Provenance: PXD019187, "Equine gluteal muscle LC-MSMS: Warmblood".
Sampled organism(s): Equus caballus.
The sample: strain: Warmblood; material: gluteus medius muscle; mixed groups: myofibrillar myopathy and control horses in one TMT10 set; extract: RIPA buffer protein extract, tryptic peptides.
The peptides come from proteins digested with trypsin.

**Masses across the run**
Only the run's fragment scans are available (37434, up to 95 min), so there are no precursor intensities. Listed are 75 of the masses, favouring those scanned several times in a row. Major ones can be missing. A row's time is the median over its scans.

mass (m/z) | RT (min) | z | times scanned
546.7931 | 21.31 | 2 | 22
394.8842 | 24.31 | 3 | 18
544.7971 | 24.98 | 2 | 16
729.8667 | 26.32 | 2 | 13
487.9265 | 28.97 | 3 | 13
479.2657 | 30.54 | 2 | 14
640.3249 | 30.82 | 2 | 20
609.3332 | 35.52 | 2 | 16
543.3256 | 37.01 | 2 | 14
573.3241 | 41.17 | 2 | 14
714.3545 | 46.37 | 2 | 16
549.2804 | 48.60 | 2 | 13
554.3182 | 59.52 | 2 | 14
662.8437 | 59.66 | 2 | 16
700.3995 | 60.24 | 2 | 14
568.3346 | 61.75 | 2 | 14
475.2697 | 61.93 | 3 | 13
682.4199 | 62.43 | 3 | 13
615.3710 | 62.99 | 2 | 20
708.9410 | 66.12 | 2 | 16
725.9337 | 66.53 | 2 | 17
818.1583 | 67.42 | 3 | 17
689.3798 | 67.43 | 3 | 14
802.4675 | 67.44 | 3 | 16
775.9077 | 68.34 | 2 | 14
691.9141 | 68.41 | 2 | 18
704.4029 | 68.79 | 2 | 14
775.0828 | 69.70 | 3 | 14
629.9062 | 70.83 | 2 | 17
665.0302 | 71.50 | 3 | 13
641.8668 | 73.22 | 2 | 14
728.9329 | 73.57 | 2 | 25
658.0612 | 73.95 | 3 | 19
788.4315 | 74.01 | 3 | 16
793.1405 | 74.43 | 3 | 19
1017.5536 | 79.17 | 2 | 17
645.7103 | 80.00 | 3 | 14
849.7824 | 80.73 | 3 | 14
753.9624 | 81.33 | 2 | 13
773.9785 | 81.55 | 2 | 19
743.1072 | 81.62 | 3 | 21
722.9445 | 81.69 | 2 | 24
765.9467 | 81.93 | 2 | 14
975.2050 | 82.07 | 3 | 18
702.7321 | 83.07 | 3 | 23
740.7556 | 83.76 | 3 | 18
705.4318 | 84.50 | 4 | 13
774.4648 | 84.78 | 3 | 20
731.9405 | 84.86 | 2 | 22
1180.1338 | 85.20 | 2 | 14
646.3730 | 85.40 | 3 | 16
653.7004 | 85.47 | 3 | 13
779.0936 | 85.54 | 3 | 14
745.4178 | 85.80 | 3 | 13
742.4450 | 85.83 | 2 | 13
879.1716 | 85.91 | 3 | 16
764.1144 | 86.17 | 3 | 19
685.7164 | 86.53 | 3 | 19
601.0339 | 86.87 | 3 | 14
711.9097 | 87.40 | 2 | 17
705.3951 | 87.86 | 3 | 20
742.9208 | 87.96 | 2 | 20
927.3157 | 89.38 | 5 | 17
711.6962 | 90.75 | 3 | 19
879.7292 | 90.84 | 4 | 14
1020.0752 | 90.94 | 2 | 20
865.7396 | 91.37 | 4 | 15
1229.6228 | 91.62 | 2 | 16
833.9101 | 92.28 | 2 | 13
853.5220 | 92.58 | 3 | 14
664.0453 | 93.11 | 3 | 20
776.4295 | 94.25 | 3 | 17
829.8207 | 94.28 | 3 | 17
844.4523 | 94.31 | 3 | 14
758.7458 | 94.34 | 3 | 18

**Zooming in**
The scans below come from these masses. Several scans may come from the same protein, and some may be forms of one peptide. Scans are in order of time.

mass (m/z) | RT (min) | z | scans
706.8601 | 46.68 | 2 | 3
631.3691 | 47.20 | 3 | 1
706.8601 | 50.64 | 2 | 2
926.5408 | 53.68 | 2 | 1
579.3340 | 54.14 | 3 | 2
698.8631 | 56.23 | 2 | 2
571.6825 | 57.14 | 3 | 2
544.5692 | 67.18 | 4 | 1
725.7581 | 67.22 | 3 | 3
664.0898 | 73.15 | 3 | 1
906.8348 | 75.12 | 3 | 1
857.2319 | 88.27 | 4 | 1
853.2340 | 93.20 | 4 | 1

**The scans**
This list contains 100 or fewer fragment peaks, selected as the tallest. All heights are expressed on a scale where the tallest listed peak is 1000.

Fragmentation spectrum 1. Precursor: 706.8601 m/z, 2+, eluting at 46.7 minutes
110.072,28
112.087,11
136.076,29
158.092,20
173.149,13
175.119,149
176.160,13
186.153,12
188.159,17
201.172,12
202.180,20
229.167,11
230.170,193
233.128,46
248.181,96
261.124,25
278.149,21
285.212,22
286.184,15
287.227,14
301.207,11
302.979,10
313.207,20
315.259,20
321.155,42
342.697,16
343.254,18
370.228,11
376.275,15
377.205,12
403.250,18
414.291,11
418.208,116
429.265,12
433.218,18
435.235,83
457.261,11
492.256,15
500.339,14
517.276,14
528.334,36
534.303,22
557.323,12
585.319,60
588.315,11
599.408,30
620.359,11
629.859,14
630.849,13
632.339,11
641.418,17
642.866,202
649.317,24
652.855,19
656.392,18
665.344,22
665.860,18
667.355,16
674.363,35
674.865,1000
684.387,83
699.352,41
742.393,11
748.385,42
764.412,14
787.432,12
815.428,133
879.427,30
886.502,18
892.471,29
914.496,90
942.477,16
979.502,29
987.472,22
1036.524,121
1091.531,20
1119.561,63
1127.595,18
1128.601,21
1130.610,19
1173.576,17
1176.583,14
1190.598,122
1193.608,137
Peptide candidates: {"(+229.16)-M(+15.99)GSQVMVPYR": 0.99}
Protein: NADH dehydrogenase [ubiquinone] 1 alpha subcomplex subunit 9, mitochondrial (NDUFA9, A0A9L0TKG6)
Peaks accounted for: 175.119 [y1], 435.235 [y3], 534.303 [y4], 665.344 [y5], 764.412 [y6], 892.471 [y7], 979.502 [y8], 1036.524 [y9], 377.205 [b1], 649.317 [b4], 748.385 [b5], 879.427 [b6], 158.092 [y1-NH3], 321.155 [y2-NH3], 418.208 [y3-NH3], 517.276 [y4-NH3], 370.228 [b2-CH4SO], 457.261 [b3-CH4SO], 585.319 [b4-CH4SO], 684.387 [b5-CH4SO], 815.428 [b6-CH4SO], 914.496 [b7-CH4SO], 674.865 [p-CH4SO(2+)], 112.087 [immonium R-NH3], 136.076 [immonium Y], 230.170 [intact tag]

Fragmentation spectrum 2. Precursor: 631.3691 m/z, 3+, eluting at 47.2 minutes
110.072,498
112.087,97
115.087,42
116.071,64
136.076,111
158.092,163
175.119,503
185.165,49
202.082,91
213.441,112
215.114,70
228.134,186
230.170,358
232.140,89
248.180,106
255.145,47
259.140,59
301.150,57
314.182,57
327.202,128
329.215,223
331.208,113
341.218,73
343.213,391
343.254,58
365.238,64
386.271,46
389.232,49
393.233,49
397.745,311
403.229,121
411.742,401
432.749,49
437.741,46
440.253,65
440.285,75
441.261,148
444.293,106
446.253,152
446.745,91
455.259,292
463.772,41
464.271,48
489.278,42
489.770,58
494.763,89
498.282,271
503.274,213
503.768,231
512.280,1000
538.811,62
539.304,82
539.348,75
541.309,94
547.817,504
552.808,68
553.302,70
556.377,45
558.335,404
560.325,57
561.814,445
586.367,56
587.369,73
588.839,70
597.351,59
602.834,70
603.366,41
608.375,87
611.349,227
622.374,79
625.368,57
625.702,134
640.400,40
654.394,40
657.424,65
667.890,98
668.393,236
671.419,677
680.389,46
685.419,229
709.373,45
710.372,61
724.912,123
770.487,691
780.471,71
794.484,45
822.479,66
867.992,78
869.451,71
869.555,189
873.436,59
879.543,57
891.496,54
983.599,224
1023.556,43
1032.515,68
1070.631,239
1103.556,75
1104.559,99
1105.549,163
Peptide candidates: {"(+229.16)-RAVEHSNVVINLVGR": 0.99}
Protein: NADH dehydrogenase [ubiquinone] 1 alpha subcomplex subunit 9, mitochondrial (NDUFA9, A0A9L0TKG6)
Peaks accounted for: 175.119 [y1], 232.140 [y2], 331.208 [y3], 444.293 [y4], 558.335 [y5], 671.419 [y6], 770.487 [y7], 869.555 [y8], 983.599 [y9], 1070.631 [y10], 386.271 [b1], 556.377 [b3], 685.419 [b4], 343.213 [b4(2+)], 822.479 [b5], 411.742 [b5(2+)], 455.259 [b6(2+)], 1023.556 [b7], 512.280 [b7(2+)], 561.814 [b8(2+)], 611.349 [b9(2+)], 667.890 [b10(2+)], 724.912 [b11(2+)], 158.092 [y1-NH3], 215.114 [y2-NH3], 314.182 [y3-NH3], 541.309 [y5-NH3], 654.394 [y6-NH3], 440.285 [b2-NH3], 539.348 [b3-NH3], 668.393 [b4-NH3], 403.229 [b5-NH3(2+)], 891.496 [b6-H2O], 446.253 [b6-H2O(2+)], 446.745 [b6-NH3(2+)], 503.274 [b7-H2O(2+)], 503.768 [b7-NH3(2+)], 552.808 [b8-H2O(2+)], 553.302 [b8-NH3(2+)], 602.834 [b9-NH3(2+)], 657.424 [a4], 794.484 [a5], 625.368 [p-H2O(3+)], 625.702 [p-NH3(3+)], 202.082 [internal SN], 228.134 [internal IN], 301.150 [internal SNV], 327.202 [internal VIN], 341.218 [internal INL], 110.072 [immonium H], 112.087 [immonium R-NH3], 230.170 [intact tag]

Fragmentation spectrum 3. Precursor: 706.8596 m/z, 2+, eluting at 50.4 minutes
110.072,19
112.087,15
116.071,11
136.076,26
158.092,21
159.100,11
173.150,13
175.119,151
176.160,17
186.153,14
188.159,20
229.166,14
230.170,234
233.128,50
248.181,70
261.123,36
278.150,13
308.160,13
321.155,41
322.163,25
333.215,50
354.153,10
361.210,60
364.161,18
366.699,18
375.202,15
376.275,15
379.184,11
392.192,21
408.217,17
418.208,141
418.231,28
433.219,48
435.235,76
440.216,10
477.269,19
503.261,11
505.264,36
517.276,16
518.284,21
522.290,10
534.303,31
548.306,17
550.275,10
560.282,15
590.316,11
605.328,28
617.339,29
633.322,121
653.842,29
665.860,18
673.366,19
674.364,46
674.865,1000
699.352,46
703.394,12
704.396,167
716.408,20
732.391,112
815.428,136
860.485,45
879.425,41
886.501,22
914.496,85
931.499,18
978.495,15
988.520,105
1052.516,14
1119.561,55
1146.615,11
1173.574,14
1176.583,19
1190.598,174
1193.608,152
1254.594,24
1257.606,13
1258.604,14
Same precursor as scan 1, but 4 min later. A modification may sit on another residue here, which would move the fragments between the two sites. Recurring here: scan 1's b6, y1, y3 and y4.
Peptide candidates: {"(+229.16)-MGSQVM(+15.99)VPYR": 0.99}
Protein: NADH dehydrogenase [ubiquinone] 1 alpha subcomplex subunit 9, mitochondrial (NDUFA9, A0A9L0TKG6)
Peaks accounted for: 175.119 [y1], 435.235 [y3], 534.303 [y4], 1052.516 [y9], 361.210 [b1], 418.231 [b2], 505.264 [b3], 633.322 [b4], 732.391 [b5], 879.425 [b6], 978.495 [b7], 158.092 [y1-NH3], 321.155 [y2-NH3], 418.208 [y3-NH3], 517.276 [y4-NH3], 617.339 [y5-CH4SO], 716.408 [y6-CH4SO], 931.499 [y8-CH4SO], 988.520 [y9-CH4SO], 815.428 [b6-CH4SO], 914.496 [b7-CH4SO], 333.215 [a1], 477.269 [a3], 605.328 [a4], 704.396 [a5], 674.865 [p-CH4SO(2+)], 112.087 [immonium R-NH3], 136.076 [immonium Y], 230.170 [intact tag]

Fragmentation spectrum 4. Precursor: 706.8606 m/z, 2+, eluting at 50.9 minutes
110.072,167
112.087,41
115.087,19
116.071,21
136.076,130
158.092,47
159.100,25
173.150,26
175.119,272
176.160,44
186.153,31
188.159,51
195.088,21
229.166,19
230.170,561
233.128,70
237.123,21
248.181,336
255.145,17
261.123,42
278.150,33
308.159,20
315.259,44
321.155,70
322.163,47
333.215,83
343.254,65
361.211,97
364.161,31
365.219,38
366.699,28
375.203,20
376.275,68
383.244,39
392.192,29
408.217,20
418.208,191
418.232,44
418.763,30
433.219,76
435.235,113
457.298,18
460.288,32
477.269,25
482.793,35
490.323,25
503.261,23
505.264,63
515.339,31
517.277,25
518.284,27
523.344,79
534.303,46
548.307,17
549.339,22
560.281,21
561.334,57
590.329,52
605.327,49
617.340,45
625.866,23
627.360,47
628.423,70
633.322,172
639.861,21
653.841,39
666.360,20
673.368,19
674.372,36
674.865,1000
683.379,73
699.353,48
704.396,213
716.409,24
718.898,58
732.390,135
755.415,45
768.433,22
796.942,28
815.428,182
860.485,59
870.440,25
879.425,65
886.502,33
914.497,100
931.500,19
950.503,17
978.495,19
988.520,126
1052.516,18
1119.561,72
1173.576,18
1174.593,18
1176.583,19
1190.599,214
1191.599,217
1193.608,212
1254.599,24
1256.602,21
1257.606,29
The same precursor as scan 1, but 4 min later. A modification may sit on another residue here, which would move the fragments between the two sites. Recurring here: scan 1's b6, y1, y3 and y4.
Peptide candidates: {"(+229.16)-MGSQVM(+15.99)VPYR": 0.99}
Protein: NADH dehydrogenase [ubiquinone] 1 alpha subcomplex subunit 9, mitochondrial (NDUFA9, A0A9L0TKG6)
Peaks accounted for: 175.119 [y1], 435.235 [y3], 534.303 [y4], 1052.516 [y9], 361.211 [b1], 418.232 [b2], 505.264 [b3], 633.322 [b4], 732.390 [b5], 879.425 [b6], 978.495 [b7], 158.092 [y1-NH3], 321.155 [y2-NH3], 418.208 [y3-NH3], 517.277 [y4-NH3], 617.340 [y5-CH4SO], 716.409 [y6-CH4SO], 931.500 [y8-CH4SO], 988.520 [y9-CH4SO], 815.428 [b6-CH4SO], 914.497 [b7-CH4SO], 333.215 [a1], 477.269 [a3], 605.327 [a4], 704.396 [a5], 950.503 [a7], 674.865 [p-CH4SO(2+)], 112.087 [immonium R-NH3], 136.076 [immonium Y], 230.170 [intact tag]

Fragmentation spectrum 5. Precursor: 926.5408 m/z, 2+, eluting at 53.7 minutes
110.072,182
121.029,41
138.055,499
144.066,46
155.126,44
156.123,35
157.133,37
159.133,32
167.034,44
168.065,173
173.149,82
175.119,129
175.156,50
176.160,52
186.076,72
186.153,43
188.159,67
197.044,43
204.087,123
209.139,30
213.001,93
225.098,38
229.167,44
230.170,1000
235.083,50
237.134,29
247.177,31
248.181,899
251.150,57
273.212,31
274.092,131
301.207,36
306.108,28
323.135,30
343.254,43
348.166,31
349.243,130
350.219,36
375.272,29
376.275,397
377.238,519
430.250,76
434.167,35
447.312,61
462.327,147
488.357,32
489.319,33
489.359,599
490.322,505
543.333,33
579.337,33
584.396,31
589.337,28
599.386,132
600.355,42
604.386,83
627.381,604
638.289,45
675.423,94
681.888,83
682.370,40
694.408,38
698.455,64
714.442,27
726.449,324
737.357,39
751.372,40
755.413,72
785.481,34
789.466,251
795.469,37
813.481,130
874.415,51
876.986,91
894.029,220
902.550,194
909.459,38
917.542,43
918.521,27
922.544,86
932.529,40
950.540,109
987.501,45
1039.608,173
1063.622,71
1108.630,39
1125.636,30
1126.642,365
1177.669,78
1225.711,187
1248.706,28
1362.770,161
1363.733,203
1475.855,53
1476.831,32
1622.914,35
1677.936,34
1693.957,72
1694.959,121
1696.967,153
Peptide candidates: {"(+229.16)-FIHVSHLNADIK(+229.16)": 0.99}
Protein: NADH dehydrogenase [ubiquinone] 1 alpha subcomplex subunit 9, mitochondrial (NDUFA9, A0A9L0TKG6)
Peaks accounted for: 376.275 [y1], 489.359 [y2], 604.386 [y3], 675.423 [y4], 789.466 [y5], 902.550 [y6], 1039.608 [y7], 1126.642 [y8], 1225.711 [y9], 1362.770 [y10], 681.888 [y10(2+)], 1475.855 [y11], 377.238 [b1], 490.322 [b2], 627.381 [b3], 726.449 [b4], 813.481 [b5], 950.540 [b6], 1063.622 [b7], 1177.669 [b8], 589.337 [b8(2+)], 1248.706 [b9], 1363.733 [b10], 682.370 [b10(2+)], 1108.630 [y8-H2O], 795.469 [b5-H2O], 932.529 [b6-H2O], 349.243 [a1], 462.327 [a2], 599.386 [a3], 698.455 [a4], 785.481 [a5], 922.544 [a6], 917.542 [p-H2O(2+)], 209.139 [internal HV-CO], 225.098 [internal SH], 237.134 [internal HV], 251.150 [internal IH], 350.219 [internal IHV], 110.072 [immonium H], 230.170 [intact tag]

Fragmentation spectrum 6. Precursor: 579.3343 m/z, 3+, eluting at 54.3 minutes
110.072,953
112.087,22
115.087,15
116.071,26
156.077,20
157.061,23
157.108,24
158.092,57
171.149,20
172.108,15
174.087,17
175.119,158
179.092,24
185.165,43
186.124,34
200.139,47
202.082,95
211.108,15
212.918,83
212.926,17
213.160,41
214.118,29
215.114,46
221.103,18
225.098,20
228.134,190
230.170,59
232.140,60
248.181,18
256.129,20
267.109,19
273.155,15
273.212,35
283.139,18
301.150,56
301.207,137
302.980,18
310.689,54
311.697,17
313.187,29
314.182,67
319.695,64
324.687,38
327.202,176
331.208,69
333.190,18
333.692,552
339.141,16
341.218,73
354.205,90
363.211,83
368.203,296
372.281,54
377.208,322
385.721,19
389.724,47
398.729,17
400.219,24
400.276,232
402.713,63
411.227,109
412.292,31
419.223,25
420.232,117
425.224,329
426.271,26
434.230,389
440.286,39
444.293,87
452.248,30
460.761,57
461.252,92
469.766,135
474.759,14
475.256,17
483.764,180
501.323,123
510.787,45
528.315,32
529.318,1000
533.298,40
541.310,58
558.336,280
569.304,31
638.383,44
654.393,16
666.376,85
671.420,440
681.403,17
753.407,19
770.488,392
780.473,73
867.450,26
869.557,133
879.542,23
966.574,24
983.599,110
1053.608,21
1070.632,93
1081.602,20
Against scan 2, the neutral mass is about 156.10 Da lighter. Shared peaks include that scan's y3, y4, y5, y6, y7, y8, y9 and y10. Shifted by that mass, divided by the ion's charge: that scan's b3 to 400.276 (b2 here), b4 to 529.318 (b3 here), b5 to 666.376 (b4 here), b5(2+) to 333.692 (b4(2+) here), b6(2+) to 377.208 (b5(2+) here).
Peptide candidates: {"(+229.16)-AVEHSNVVINLVGR": 0.99}
Protein: NADH dehydrogenase [ubiquinone] 1 alpha subcomplex subunit 9, mitochondrial (NDUFA9, A0A9L0TKG6)
Peaks accounted for: 175.119 [y1], 232.140 [y2], 331.208 [y3], 444.293 [y4], 558.336 [y5], 671.420 [y6], 770.488 [y7], 869.557 [y8], 983.599 [y9], 1070.632 [y10], 301.207 [b1], 400.276 [b2], 529.318 [b3], 666.376 [b4], 333.692 [b4(2+)], 753.407 [b5], 377.208 [b5(2+)], 867.450 [b6], 434.230 [b6(2+)], 483.764 [b7(2+)], 533.298 [b8(2+)], 157.108 [y1-H2O], 158.092 [y1-NH3], 215.114 [y2-NH3], 314.182 [y3-NH3], 541.310 [y5-NH3], 654.393 [y6-NH3], 966.574 [y9-NH3], 1053.608 [y10-NH3], 324.687 [b4-H2O(2+)], 368.203 [b5-H2O(2+)], 425.224 [b6-H2O(2+)], 474.759 [b7-H2O(2+)], 273.212 [a1], 372.281 [a2], 501.323 [a3], 638.383 [a4], 174.087 [internal SN-CO], 185.165 [internal VI-CO], 186.124 [internal NV-CO], 200.139 [internal IN-CO], 202.082 [internal SN], 213.160 [internal VI], 214.118 [internal NV], 225.098 [internal HS], 228.134 [internal IN], 267.109 [internal EH], 283.139 [internal SNV-H2O], 301.150 [internal SNV], 313.187 [internal NVV], 327.202 [internal VIN], 339.141 [internal HSN], 341.218 [internal INL], 400.219 [internal SNVV], 426.271 [internal NVVI], 440.286 [internal VINL], 110.072 [immonium H], 112.087 [immonium R-NH3], 230.170 [intact tag], 475.256 [b7-H2O(2+) M+1]

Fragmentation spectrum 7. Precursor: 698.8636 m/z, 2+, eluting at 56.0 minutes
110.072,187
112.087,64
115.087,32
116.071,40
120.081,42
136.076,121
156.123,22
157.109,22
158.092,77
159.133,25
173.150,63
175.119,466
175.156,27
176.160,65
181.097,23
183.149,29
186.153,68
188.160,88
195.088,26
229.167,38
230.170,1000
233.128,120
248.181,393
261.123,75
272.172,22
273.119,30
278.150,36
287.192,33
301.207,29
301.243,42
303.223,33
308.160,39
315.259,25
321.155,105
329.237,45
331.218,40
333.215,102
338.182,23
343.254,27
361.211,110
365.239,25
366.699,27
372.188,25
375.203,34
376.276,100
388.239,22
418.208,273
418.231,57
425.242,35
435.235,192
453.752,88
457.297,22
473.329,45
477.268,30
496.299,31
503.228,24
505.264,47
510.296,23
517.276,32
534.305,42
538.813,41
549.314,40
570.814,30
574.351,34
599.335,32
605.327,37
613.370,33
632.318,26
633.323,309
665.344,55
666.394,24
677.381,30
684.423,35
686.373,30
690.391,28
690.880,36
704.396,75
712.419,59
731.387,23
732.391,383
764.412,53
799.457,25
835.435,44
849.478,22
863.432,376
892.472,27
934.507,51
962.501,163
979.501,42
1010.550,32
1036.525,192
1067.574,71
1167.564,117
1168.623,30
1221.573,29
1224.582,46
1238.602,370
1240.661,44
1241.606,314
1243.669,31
Relative to scan 3, this peptide measures about 15.99 Da lighter. Recurring here: scan 3's b1, b2, b3, b4, b5, y1, y3 and y4. Moved by the same mass: that scan's b6 to 863.432, b7 to 962.501, y9 to 1036.525.
Peptide candidates: {"(+229.16)-MGSQVMVPYR": 0.99}
Protein: NADH dehydrogenase [ubiquinone] 1 alpha subcomplex subunit 9, mitochondrial (NDUFA9, A0A9L0TKG6)
Peaks accounted for: 175.119 [y1], 338.182 [y2], 435.235 [y3], 534.305 [y4], 665.344 [y5], 764.412 [y6], 892.472 [y7], 979.501 [y8], 1036.525 [y9], 361.211 [b1], 418.231 [b2], 505.264 [b3], 633.323 [b4], 732.391 [b5], 863.432 [b6], 962.501 [b7], 157.109 [y1-H2O], 158.092 [y1-NH3], 321.155 [y2-NH3], 418.208 [y3-NH3], 517.276 [y4-NH3], 333.215 [a1], 477.268 [a3], 605.327 [a4], 704.396 [a5], 835.435 [a6], 934.507 [a7], 273.119 [internal GSQ], 372.188 [internal GSQV], 112.087 [immonium R-NH3], 136.076 [immonium Y], 230.170 [intact tag]
Another precursor seems to contribute: (+229.16)-TGPNLHGLFGR/2 at m/z 699.39, with 388.239 [b2], 549.314 [y5], 599.335 [b4], 686.373 [y6], 712.419 [b5], 799.457 [y7], 849.478 [b6], 1010.550 [y9], 1067.574 [y10]

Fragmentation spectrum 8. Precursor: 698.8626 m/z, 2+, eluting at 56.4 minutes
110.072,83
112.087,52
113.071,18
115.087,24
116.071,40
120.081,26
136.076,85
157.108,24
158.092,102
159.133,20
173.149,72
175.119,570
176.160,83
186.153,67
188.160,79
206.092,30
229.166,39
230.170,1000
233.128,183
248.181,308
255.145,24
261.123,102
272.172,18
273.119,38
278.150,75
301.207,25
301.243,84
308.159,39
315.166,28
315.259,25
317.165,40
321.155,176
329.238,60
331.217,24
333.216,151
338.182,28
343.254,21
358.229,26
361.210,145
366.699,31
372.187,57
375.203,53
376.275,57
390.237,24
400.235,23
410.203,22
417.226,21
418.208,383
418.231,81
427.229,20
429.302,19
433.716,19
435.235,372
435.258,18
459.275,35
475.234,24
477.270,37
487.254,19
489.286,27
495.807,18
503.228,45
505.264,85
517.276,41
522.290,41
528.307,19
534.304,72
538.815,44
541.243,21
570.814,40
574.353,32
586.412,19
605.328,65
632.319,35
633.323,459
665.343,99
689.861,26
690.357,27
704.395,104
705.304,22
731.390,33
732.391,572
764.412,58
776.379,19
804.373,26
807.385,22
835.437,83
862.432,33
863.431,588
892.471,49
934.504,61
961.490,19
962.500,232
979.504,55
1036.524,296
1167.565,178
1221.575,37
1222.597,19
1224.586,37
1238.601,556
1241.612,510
Same precursor as scan 7 and at about the same time. Recurring here: scan 7's y2, y3, y4, y5, y6, y7, y8 and y9.
Peptide candidates: {"(+229.16)-MGSQVMVPYR": 0.99}
Protein: NADH dehydrogenase [ubiquinone] 1 alpha subcomplex subunit 9, mitochondrial (NDUFA9, A0A9L0TKG6)
Peaks accounted for: 175.119 [y1], 338.182 [y2], 435.235 [y3], 534.304 [y4], 665.343 [y5], 764.412 [y6], 892.471 [y7], 979.504 [y8], 1036.524 [y9], 361.210 [b1], 418.231 [b2], 505.264 [b3], 633.323 [b4], 732.391 [b5], 863.431 [b6], 962.500 [b7], 157.108 [y1-H2O], 158.092 [y1-NH3], 321.155 [y2-NH3], 417.226 [y3-H2O], 418.208 [y3-NH3], 517.276 [y4-NH3], 961.490 [y8-H2O], 487.254 [b3-H2O], 333.216 [a1], 390.237 [a2], 477.270 [a3], 605.328 [a4], 704.395 [a5], 835.437 [a6], 934.504 [a7], 689.861 [p-H2O(2+)], 690.357 [p-NH3(2+)], 233.128 [internal PY-CO], 261.123 [internal PY], 273.119 [internal GSQ], 315.166 [internal SQV], 372.187 [internal GSQV], 112.087 [immonium R-NH3], 136.076 [immonium Y], 230.170 [intact tag]

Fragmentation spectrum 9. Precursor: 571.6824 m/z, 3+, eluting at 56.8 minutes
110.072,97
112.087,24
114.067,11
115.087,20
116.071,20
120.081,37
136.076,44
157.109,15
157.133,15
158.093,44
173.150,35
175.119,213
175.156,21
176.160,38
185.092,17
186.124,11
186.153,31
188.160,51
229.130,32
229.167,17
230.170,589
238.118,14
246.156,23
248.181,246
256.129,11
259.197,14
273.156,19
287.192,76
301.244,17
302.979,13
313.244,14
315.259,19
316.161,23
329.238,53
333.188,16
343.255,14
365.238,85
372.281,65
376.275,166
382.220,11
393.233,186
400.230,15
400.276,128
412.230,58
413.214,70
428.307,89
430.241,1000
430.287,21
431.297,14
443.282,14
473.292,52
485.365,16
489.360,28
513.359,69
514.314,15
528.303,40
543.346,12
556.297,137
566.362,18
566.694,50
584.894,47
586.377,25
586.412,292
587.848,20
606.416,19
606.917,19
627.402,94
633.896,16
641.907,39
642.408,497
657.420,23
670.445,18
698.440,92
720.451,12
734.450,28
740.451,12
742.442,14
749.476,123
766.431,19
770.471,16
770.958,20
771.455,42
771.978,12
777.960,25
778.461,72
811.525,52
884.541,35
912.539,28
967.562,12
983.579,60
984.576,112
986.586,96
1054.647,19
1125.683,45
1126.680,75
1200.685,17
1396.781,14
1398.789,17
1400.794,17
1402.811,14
Peptide candidates: {"(+229.16)-GIINAIK(+229.16)DPSAR": 0.99}
Protein: NADH dehydrogenase [ubiquinone] 1 alpha subcomplex subunit 9, mitochondrial (NDUFA9, A0A9L0TKG6)
Peaks accounted for: 175.119 [y1], 246.156 [y2], 333.188 [y3], 430.241 [y4], 1200.685 [y9], 287.192 [b1], 400.276 [b2], 513.359 [b3], 627.402 [b4], 698.440 [b5], 811.525 [b6], 584.894 [b7(2+)], 642.408 [b8(2+)], 734.450 [b10(2+)], 157.109 [y1-H2O], 158.093 [y1-NH3], 229.130 [y2-NH3], 316.161 [y3-NH3], 412.230 [y4-H2O], 413.214 [y4-NH3], 633.896 [b8-NH3(2+)], 259.197 [a1], 372.281 [a2], 485.365 [a3], 670.445 [a5], 185.092 [internal PS], 238.118 [internal PSA-H2O], 256.129 [internal PSA], 473.292 [internal K(+229.16)D], 586.377 [internal IK(+229.16)D], 657.420 [internal AIK(+229.16)D], 112.087 [immonium R-NH3], 230.170 [intact tag]

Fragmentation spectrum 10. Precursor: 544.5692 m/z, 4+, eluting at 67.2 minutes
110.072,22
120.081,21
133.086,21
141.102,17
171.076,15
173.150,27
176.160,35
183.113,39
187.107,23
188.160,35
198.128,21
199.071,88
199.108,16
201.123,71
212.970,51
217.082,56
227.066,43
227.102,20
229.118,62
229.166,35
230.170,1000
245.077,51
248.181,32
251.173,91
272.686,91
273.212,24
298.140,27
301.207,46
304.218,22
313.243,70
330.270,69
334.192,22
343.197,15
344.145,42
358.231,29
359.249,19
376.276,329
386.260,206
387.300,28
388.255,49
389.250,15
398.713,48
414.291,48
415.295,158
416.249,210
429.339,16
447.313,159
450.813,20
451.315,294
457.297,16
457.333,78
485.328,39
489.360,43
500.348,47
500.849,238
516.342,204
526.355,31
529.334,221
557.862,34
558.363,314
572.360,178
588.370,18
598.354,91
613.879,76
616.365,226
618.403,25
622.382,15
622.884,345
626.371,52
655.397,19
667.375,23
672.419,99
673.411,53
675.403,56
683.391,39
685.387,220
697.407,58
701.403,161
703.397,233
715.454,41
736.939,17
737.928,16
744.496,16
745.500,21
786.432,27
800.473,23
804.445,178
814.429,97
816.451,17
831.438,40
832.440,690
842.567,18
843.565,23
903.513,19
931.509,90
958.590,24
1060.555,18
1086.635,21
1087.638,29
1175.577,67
Peptide candidates: {"(+229.16)-WLSSEVEDVK(+229.16)PAK(+229.16)": 0.99}
Protein: NADH dehydrogenase [ubiquinone] 1 alpha subcomplex subunit 9, mitochondrial (NDUFA9, A0A9L0TKG6)
Peaks accounted for: 376.276 [y1], 447.313 [y2], 272.686 [y3(2+)], 451.315 [y4(2+)], 500.849 [y5(2+)], 558.363 [y6(2+)], 622.884 [y7(2+)], 672.419 [y8(2+)], 736.939 [y9(2+)], 416.249 [b1], 529.334 [b2], 616.365 [b3], 703.397 [b4], 832.440 [b5], 931.509 [b6], 1060.555 [b7], 1175.577 [b8], 816.451 [b10(2+)], 359.249 [y1-NH3], 526.355 [y3-H2O], 613.879 [y7-H2O(2+)], 598.354 [b3-H2O], 685.387 [b4-H2O], 814.429 [b5-H2O], 388.255 [a1], 588.370 [a3], 675.403 [a4], 804.445 [a5], 903.513 [a6], 183.113 [internal LS-H2O], 199.071 [internal SE-H2O], 201.123 [internal LS], 217.082 [internal SE], 227.066 [internal ED-H2O], 229.118 [internal EV], 245.077 [internal ED], 344.145 [internal VED], 429.339 [internal VK(+229.16)-CO], 457.333 [internal VK(+229.16)], 572.360 [internal DVK(+229.16)], 701.403 [internal EDVK(+229.16)], 230.170 [intact tag]

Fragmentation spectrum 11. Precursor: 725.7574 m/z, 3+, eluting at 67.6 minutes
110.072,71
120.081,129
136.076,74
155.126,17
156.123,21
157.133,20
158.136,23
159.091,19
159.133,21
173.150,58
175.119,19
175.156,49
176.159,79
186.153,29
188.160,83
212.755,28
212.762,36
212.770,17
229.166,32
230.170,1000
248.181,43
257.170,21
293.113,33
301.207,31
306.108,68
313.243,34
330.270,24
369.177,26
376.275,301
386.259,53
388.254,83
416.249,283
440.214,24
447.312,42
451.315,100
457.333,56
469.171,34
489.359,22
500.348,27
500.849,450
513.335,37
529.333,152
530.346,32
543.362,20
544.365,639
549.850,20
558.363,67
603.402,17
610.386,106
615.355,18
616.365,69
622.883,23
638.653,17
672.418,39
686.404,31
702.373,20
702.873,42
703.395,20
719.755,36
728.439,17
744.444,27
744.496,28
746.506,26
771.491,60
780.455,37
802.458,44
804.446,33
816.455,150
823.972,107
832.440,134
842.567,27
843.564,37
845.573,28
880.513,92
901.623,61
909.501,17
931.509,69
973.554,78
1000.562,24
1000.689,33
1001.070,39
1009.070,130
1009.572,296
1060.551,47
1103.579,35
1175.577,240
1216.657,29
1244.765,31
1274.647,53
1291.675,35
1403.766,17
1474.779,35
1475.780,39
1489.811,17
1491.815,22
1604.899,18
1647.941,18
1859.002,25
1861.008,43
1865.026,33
The same neutral mass as scan 10, in a different charge state and at about the same time. The peaks in common include that scan's b10(2+), y1, y2, y4(2+), y5(2+), y6(2+), y7(2+) and y8(2+).
Peptide candidates: {"(+229.16)-WLSSEVEDVK(+229.16)PAK(+229.16)": 0.99}
Protein: NADH dehydrogenase [ubiquinone] 1 alpha subcomplex subunit 9, mitochondrial (NDUFA9, A0A9L0TKG6)
Peaks accounted for: 376.275 [y1], 447.312 [y2], 544.365 [y3], 901.623 [y4], 451.315 [y4(2+)], 1000.689 [y5], 500.849 [y5(2+)], 558.363 [y6(2+)], 1244.765 [y7], 622.883 [y7(2+)], 672.418 [y8(2+)], 780.455 [y10(2+)], 823.972 [y11(2+)], 880.513 [y12(2+)], 416.249 [b1], 529.333 [b2], 616.365 [b3], 703.395 [b4], 832.440 [b5], 931.509 [b6], 1060.551 [b7], 1175.577 [b8], 1274.647 [b9], 816.455 [b10(2+)], 549.850 [y6-NH3(2+)], 388.254 [a1], 804.446 [a5], 719.755 [p-H2O(3+)], 457.333 [internal VK(+229.16)], 159.091 [immonium W], 230.170 [intact tag]

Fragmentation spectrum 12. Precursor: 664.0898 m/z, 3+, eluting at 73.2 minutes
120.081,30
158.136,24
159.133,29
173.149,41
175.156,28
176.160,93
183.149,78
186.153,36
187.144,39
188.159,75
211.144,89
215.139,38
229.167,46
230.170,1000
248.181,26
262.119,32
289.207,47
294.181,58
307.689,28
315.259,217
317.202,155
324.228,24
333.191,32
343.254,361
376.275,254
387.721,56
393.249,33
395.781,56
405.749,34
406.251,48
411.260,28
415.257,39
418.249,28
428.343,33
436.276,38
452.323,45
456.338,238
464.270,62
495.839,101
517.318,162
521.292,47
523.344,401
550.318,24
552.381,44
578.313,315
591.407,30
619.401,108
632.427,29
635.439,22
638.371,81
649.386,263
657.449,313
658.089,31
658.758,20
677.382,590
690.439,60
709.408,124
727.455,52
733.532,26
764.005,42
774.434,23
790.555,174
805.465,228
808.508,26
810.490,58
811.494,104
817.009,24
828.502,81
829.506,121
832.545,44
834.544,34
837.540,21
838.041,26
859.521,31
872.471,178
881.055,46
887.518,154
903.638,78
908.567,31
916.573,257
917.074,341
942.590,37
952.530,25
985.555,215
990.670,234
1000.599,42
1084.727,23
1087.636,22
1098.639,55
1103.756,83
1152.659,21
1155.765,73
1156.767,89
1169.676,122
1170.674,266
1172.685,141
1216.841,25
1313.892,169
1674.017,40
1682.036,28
Peptide candidates: {"(+229.16)-SFGGVPLISLGK(+229.16)K(+229.16)": 0.99}
Protein: NADH dehydrogenase [ubiquinone] 1 alpha subcomplex subunit 9, mitochondrial (NDUFA9, A0A9L0TKG6)
Peaks accounted for: 376.275 [y1], 733.532 [y2], 790.555 [y3], 395.781 [y3(2+)], 903.638 [y4], 452.323 [y4(2+)], 990.670 [y5], 495.839 [y5(2+)], 1103.756 [y6], 552.381 [y6(2+)], 1216.841 [y7], 1313.892 [y8], 657.449 [y8(2+)], 764.005 [y11(2+)], 837.540 [y12(2+)], 317.202 [b1], 464.270 [b2], 521.292 [b3], 578.313 [b4], 677.382 [b5], 774.434 [b6], 887.518 [b7], 1000.599 [b8], 1087.636 [b9], 289.207 [a1], 436.276 [a2], 550.318 [a4], 649.386 [a5], 859.521 [a7], 658.089 [p-H2O(3+)], 262.119 [internal FGG], 324.228 [internal PLI], 411.260 [internal PLIS], 120.081 [immonium F], 230.170 [intact tag], 838.041 [y12(2+) M+1]
Another precursor seems to contribute: (+229.16)-ILYADFK(+229.16)/2 at m/z 664.40, with 456.338 [b2], 523.344 [y2], 619.401 [b3], 638.371 [y3], 690.439 [b4], 709.408 [y4], 805.465 [b5], 872.471 [y5], 952.530 [b6], 985.555 [y6]

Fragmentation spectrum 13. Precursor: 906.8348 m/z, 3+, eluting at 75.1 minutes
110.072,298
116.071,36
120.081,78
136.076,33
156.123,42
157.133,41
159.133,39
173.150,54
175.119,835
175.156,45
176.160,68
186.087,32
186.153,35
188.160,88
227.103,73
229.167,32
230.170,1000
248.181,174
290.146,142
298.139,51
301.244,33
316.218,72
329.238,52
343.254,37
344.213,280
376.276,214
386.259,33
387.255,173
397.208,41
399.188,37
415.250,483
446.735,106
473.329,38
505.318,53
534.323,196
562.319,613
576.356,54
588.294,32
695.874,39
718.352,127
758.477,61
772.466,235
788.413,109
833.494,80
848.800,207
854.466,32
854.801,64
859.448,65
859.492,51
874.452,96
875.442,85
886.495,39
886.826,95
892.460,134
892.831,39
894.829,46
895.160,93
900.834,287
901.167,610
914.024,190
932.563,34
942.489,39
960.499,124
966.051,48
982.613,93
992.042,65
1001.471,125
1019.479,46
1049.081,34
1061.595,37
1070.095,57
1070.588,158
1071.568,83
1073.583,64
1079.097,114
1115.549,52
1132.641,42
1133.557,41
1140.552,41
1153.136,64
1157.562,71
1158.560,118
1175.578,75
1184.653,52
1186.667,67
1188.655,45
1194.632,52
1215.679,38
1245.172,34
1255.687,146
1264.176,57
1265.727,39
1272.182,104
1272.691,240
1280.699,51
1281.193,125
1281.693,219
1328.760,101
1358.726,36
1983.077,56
Peptide candidates: {"(+229.16)-NAFPEATIIK(+229.16)PADIFGREDR": 0.99}
Protein: NADH dehydrogenase [ubiquinone] 1 alpha subcomplex subunit 9, mitochondrial (NDUFA9, A0A9L0TKG6)
Peaks accounted for: 175.119 [y1], 290.146 [y2], 892.460 [y7], 446.735 [y7(2+)], 1175.578 [y10], 588.294 [y10(2+)], 966.051 [y15(2+)], 1079.097 [y17(2+)], 344.213 [b1], 415.250 [b2], 562.319 [b3], 788.413 [b5], 859.448 [b6], 960.499 [b7], 1073.583 [b8], 1186.667 [b9], 772.466 [b10(2+)], 914.024 [b13(2+)], 1272.691 [b19(2+)], 874.452 [y7-H2O], 875.442 [y7-NH3], 1157.562 [y10-H2O], 1158.560 [y10-NH3], 1070.095 [y17-H2O(2+)], 1070.588 [y17-NH3(2+)], 942.489 [b7-H2O], 1264.176 [b19-NH3(2+)], 316.218 [a1], 387.255 [a2], 534.323 [a3], 900.834 [p-H2O(3+)], 901.167 [p-NH3(3+)], 227.103 [internal PE], 298.139 [internal PEA], 397.208 [internal PADI], 399.188 [internal PEAT], 120.081 [immonium F], 230.170 [intact tag]

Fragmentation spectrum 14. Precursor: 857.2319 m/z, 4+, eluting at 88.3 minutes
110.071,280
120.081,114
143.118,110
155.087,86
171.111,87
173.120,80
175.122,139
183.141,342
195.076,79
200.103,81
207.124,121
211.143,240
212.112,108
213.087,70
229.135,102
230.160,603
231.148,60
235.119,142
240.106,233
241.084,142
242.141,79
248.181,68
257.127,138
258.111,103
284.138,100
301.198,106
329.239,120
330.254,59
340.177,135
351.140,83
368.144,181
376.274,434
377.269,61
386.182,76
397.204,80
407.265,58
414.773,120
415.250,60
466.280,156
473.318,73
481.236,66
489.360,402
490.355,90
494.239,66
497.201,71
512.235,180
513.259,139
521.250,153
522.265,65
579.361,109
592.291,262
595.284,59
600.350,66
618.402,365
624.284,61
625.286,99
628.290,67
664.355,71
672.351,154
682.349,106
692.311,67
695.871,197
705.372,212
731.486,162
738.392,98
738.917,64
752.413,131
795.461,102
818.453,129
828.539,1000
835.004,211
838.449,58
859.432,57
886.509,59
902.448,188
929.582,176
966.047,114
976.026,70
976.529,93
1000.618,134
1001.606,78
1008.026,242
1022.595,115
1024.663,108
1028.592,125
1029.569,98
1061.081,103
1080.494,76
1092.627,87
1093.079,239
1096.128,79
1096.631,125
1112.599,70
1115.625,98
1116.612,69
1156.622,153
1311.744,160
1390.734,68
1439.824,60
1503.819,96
Peptide candidates: {"(+229.16)-VHITDM(+15.99)TLPHLPGLEDLGIQATPLELK(+229.16)": 0.99}
Protein: NADH dehydrogenase [ubiquinone] 1 alpha subcomplex subunit 9, mitochondrial (NDUFA9, A0A9L0TKG6)
Peaks accounted for: 376.274 [y1], 489.360 [y2], 618.402 [y3], 731.486 [y4], 828.539 [y5], 414.773 [y5(2+)], 929.582 [y6], 1000.618 [y7], 329.239 [b1], 795.461 [b5], 1156.622 [b8], 1390.734 [b10], 695.871 [b10(2+)], 1503.819 [b11], 752.413 [b11(2+)], 1008.026 [b16(2+)], 672.351 [b16(3+)], 1093.079 [b18(2+)], 1092.627 [b8-CH4SO], 1439.824 [b11-CH4SO], 397.204 [internal PGLE], 512.235 [internal PGLED], 110.071 [immonium H], 490.355 [y2 M+1], 1001.606 [y7 M+1]

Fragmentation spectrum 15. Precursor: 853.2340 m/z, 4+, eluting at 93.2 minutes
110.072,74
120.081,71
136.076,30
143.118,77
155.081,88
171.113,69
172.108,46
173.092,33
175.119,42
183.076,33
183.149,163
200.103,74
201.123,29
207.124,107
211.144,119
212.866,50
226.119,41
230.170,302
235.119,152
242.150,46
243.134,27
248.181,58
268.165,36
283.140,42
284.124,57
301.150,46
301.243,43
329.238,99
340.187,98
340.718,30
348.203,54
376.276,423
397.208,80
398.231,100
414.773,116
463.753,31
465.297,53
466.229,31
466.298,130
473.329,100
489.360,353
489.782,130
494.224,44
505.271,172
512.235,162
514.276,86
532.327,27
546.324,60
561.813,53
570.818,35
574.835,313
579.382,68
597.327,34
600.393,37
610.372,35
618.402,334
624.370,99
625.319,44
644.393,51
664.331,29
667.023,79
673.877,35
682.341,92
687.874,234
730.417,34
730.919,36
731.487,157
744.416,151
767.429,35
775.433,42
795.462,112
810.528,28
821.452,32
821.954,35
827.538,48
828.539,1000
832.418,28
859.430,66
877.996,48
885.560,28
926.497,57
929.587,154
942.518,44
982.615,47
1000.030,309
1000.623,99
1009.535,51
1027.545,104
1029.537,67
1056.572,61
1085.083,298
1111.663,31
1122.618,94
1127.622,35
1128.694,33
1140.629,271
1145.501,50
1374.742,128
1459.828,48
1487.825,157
Compared with scan 14, the neutral mass is about 15.99 Da lighter. The peaks in common include that scan's y1, y2, y3, y4, y5, y5(2+), y6 and y7. Shifted by that mass, divided by the ion's charge: scan 14's b8 to 1140.629, b10 to 1374.742, b10(2+) to 687.874, b11 to 1487.825, b11(2+) to 744.416.
Peptide candidates: {"(+229.16)-VHITDMTLPHLPGLEDLGIQATPLELK(+229.16)": 0.99}
Protein: NADH dehydrogenase [ubiquinone] 1 alpha subcomplex subunit 9, mitochondrial (NDUFA9, A0A9L0TKG6)
Peaks accounted for: 376.276 [y1], 489.360 [y2], 618.402 [y3], 731.487 [y4], 828.539 [y5], 414.773 [y5(2+)], 929.587 [y6], 465.297 [y6(2+)], 1000.623 [y7], 329.238 [b1], 466.298 [b2], 579.382 [b3], 340.718 [b4(2+)], 795.462 [b5], 398.231 [b5(2+)], 926.497 [b6], 463.753 [b6(2+)], 1027.545 [b7], 514.276 [b7(2+)], 1140.629 [b8], 570.818 [b8(2+)], 1374.742 [b10], 687.874 [b10(2+)], 1487.825 [b11], 744.416 [b11(2+)], 821.452 [b13(2+)], 877.996 [b14(2+)], 942.518 [b15(2+)], 1000.030 [b16(2+)], 667.023 [b16(3+)], 1056.572 [b17(2+)], 1085.083 [b18(2+)], 600.393 [y3-H2O], 810.528 [y5-H2O], 982.615 [y7-H2O], 1111.663 [y8-NH3], 1009.535 [b7-H2O], 505.271 [b7-H2O(2+)], 1122.618 [b8-H2O], 561.813 [b8-H2O(2+)], 301.243 [a1], 1459.828 [a11], 143.118 [internal GL-CO], 155.081 [internal PG], 171.113 [internal GL], 172.108 [internal QA-CO], 173.092 [internal AT], 183.149 [internal LP-CO], 200.103 [internal QA], 207.124 [internal PH-CO], 211.144 [internal LP], 235.119 [internal PH], 242.150 [internal IQ], 243.134 [internal LE], 268.165 [internal LPG], 283.140 [internal QAT-H2O], 301.150 [internal QAT], 340.187 [internal PLE], 348.203 [internal LPH], 397.208 [internal PGLE], 512.235 [internal PGLED], 625.319 [internal PGLEDL], 110.072 [immonium H], 230.170 [intact tag], 821.954 [b13(2+) M+1]

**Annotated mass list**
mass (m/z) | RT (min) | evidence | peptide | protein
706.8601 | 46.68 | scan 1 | (+229.16)-M(+15.99)GSQVMVPYR | NDUFA9
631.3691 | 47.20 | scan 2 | (+229.16)-RAVEHSNVVINLVGR | NDUFA9
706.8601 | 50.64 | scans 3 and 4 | (+229.16)-MGSQVM(+15.99)VPYR | NDUFA9
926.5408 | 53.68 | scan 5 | (+229.16)-FIHVSHLNADIK(+229.16) | NDUFA9
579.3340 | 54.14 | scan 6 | (+229.16)-AVEHSNVVINLVGR | NDUFA9
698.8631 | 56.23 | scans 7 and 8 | (+229.16)-MGSQVMVPYR | NDUFA9
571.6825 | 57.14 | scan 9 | (+229.16)-GIINAIK(+229.16)DPSAR | NDUFA9
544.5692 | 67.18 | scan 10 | (+229.16)-WLSSEVEDVK(+229.16)PAK(+229.16) | NDUFA9
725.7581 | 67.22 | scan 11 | (+229.16)-WLSSEVEDVK(+229.16)PAK(+229.16) | NDUFA9
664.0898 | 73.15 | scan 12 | (+229.16)-SFGGVPLISLGK(+229.16)K(+229.16) | NDUFA9
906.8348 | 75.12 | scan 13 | (+229.16)-NAFPEATIIK(+229.16)PADIFGREDR | NDUFA9
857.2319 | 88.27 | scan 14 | (+229.16)-VHITDM(+15.99)TLPHLPGLEDLGIQATPLELK(+229.16) | NDUFA9
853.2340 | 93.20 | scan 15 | (+229.16)-VHITDMTLPHLPGLEDLGIQATPLELK(+229.16) | NDUFA9

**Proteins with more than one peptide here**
- Scans 1, 2, 3, 4, 5, 6, 7, 8, 9, 10, 11, 12, 13, 14 and 15: 9 peptides of NADH dehydrogenase [ubiquinone] 1 alpha subcomplex subunit 9, mitochondrial (NDUFA9, A0A9L0TKG6). These scans cover residues 92-101, 134-148, 180-191, 209-228, 238-250, 264-275, 338-364 and 377-389 of its 393 residues.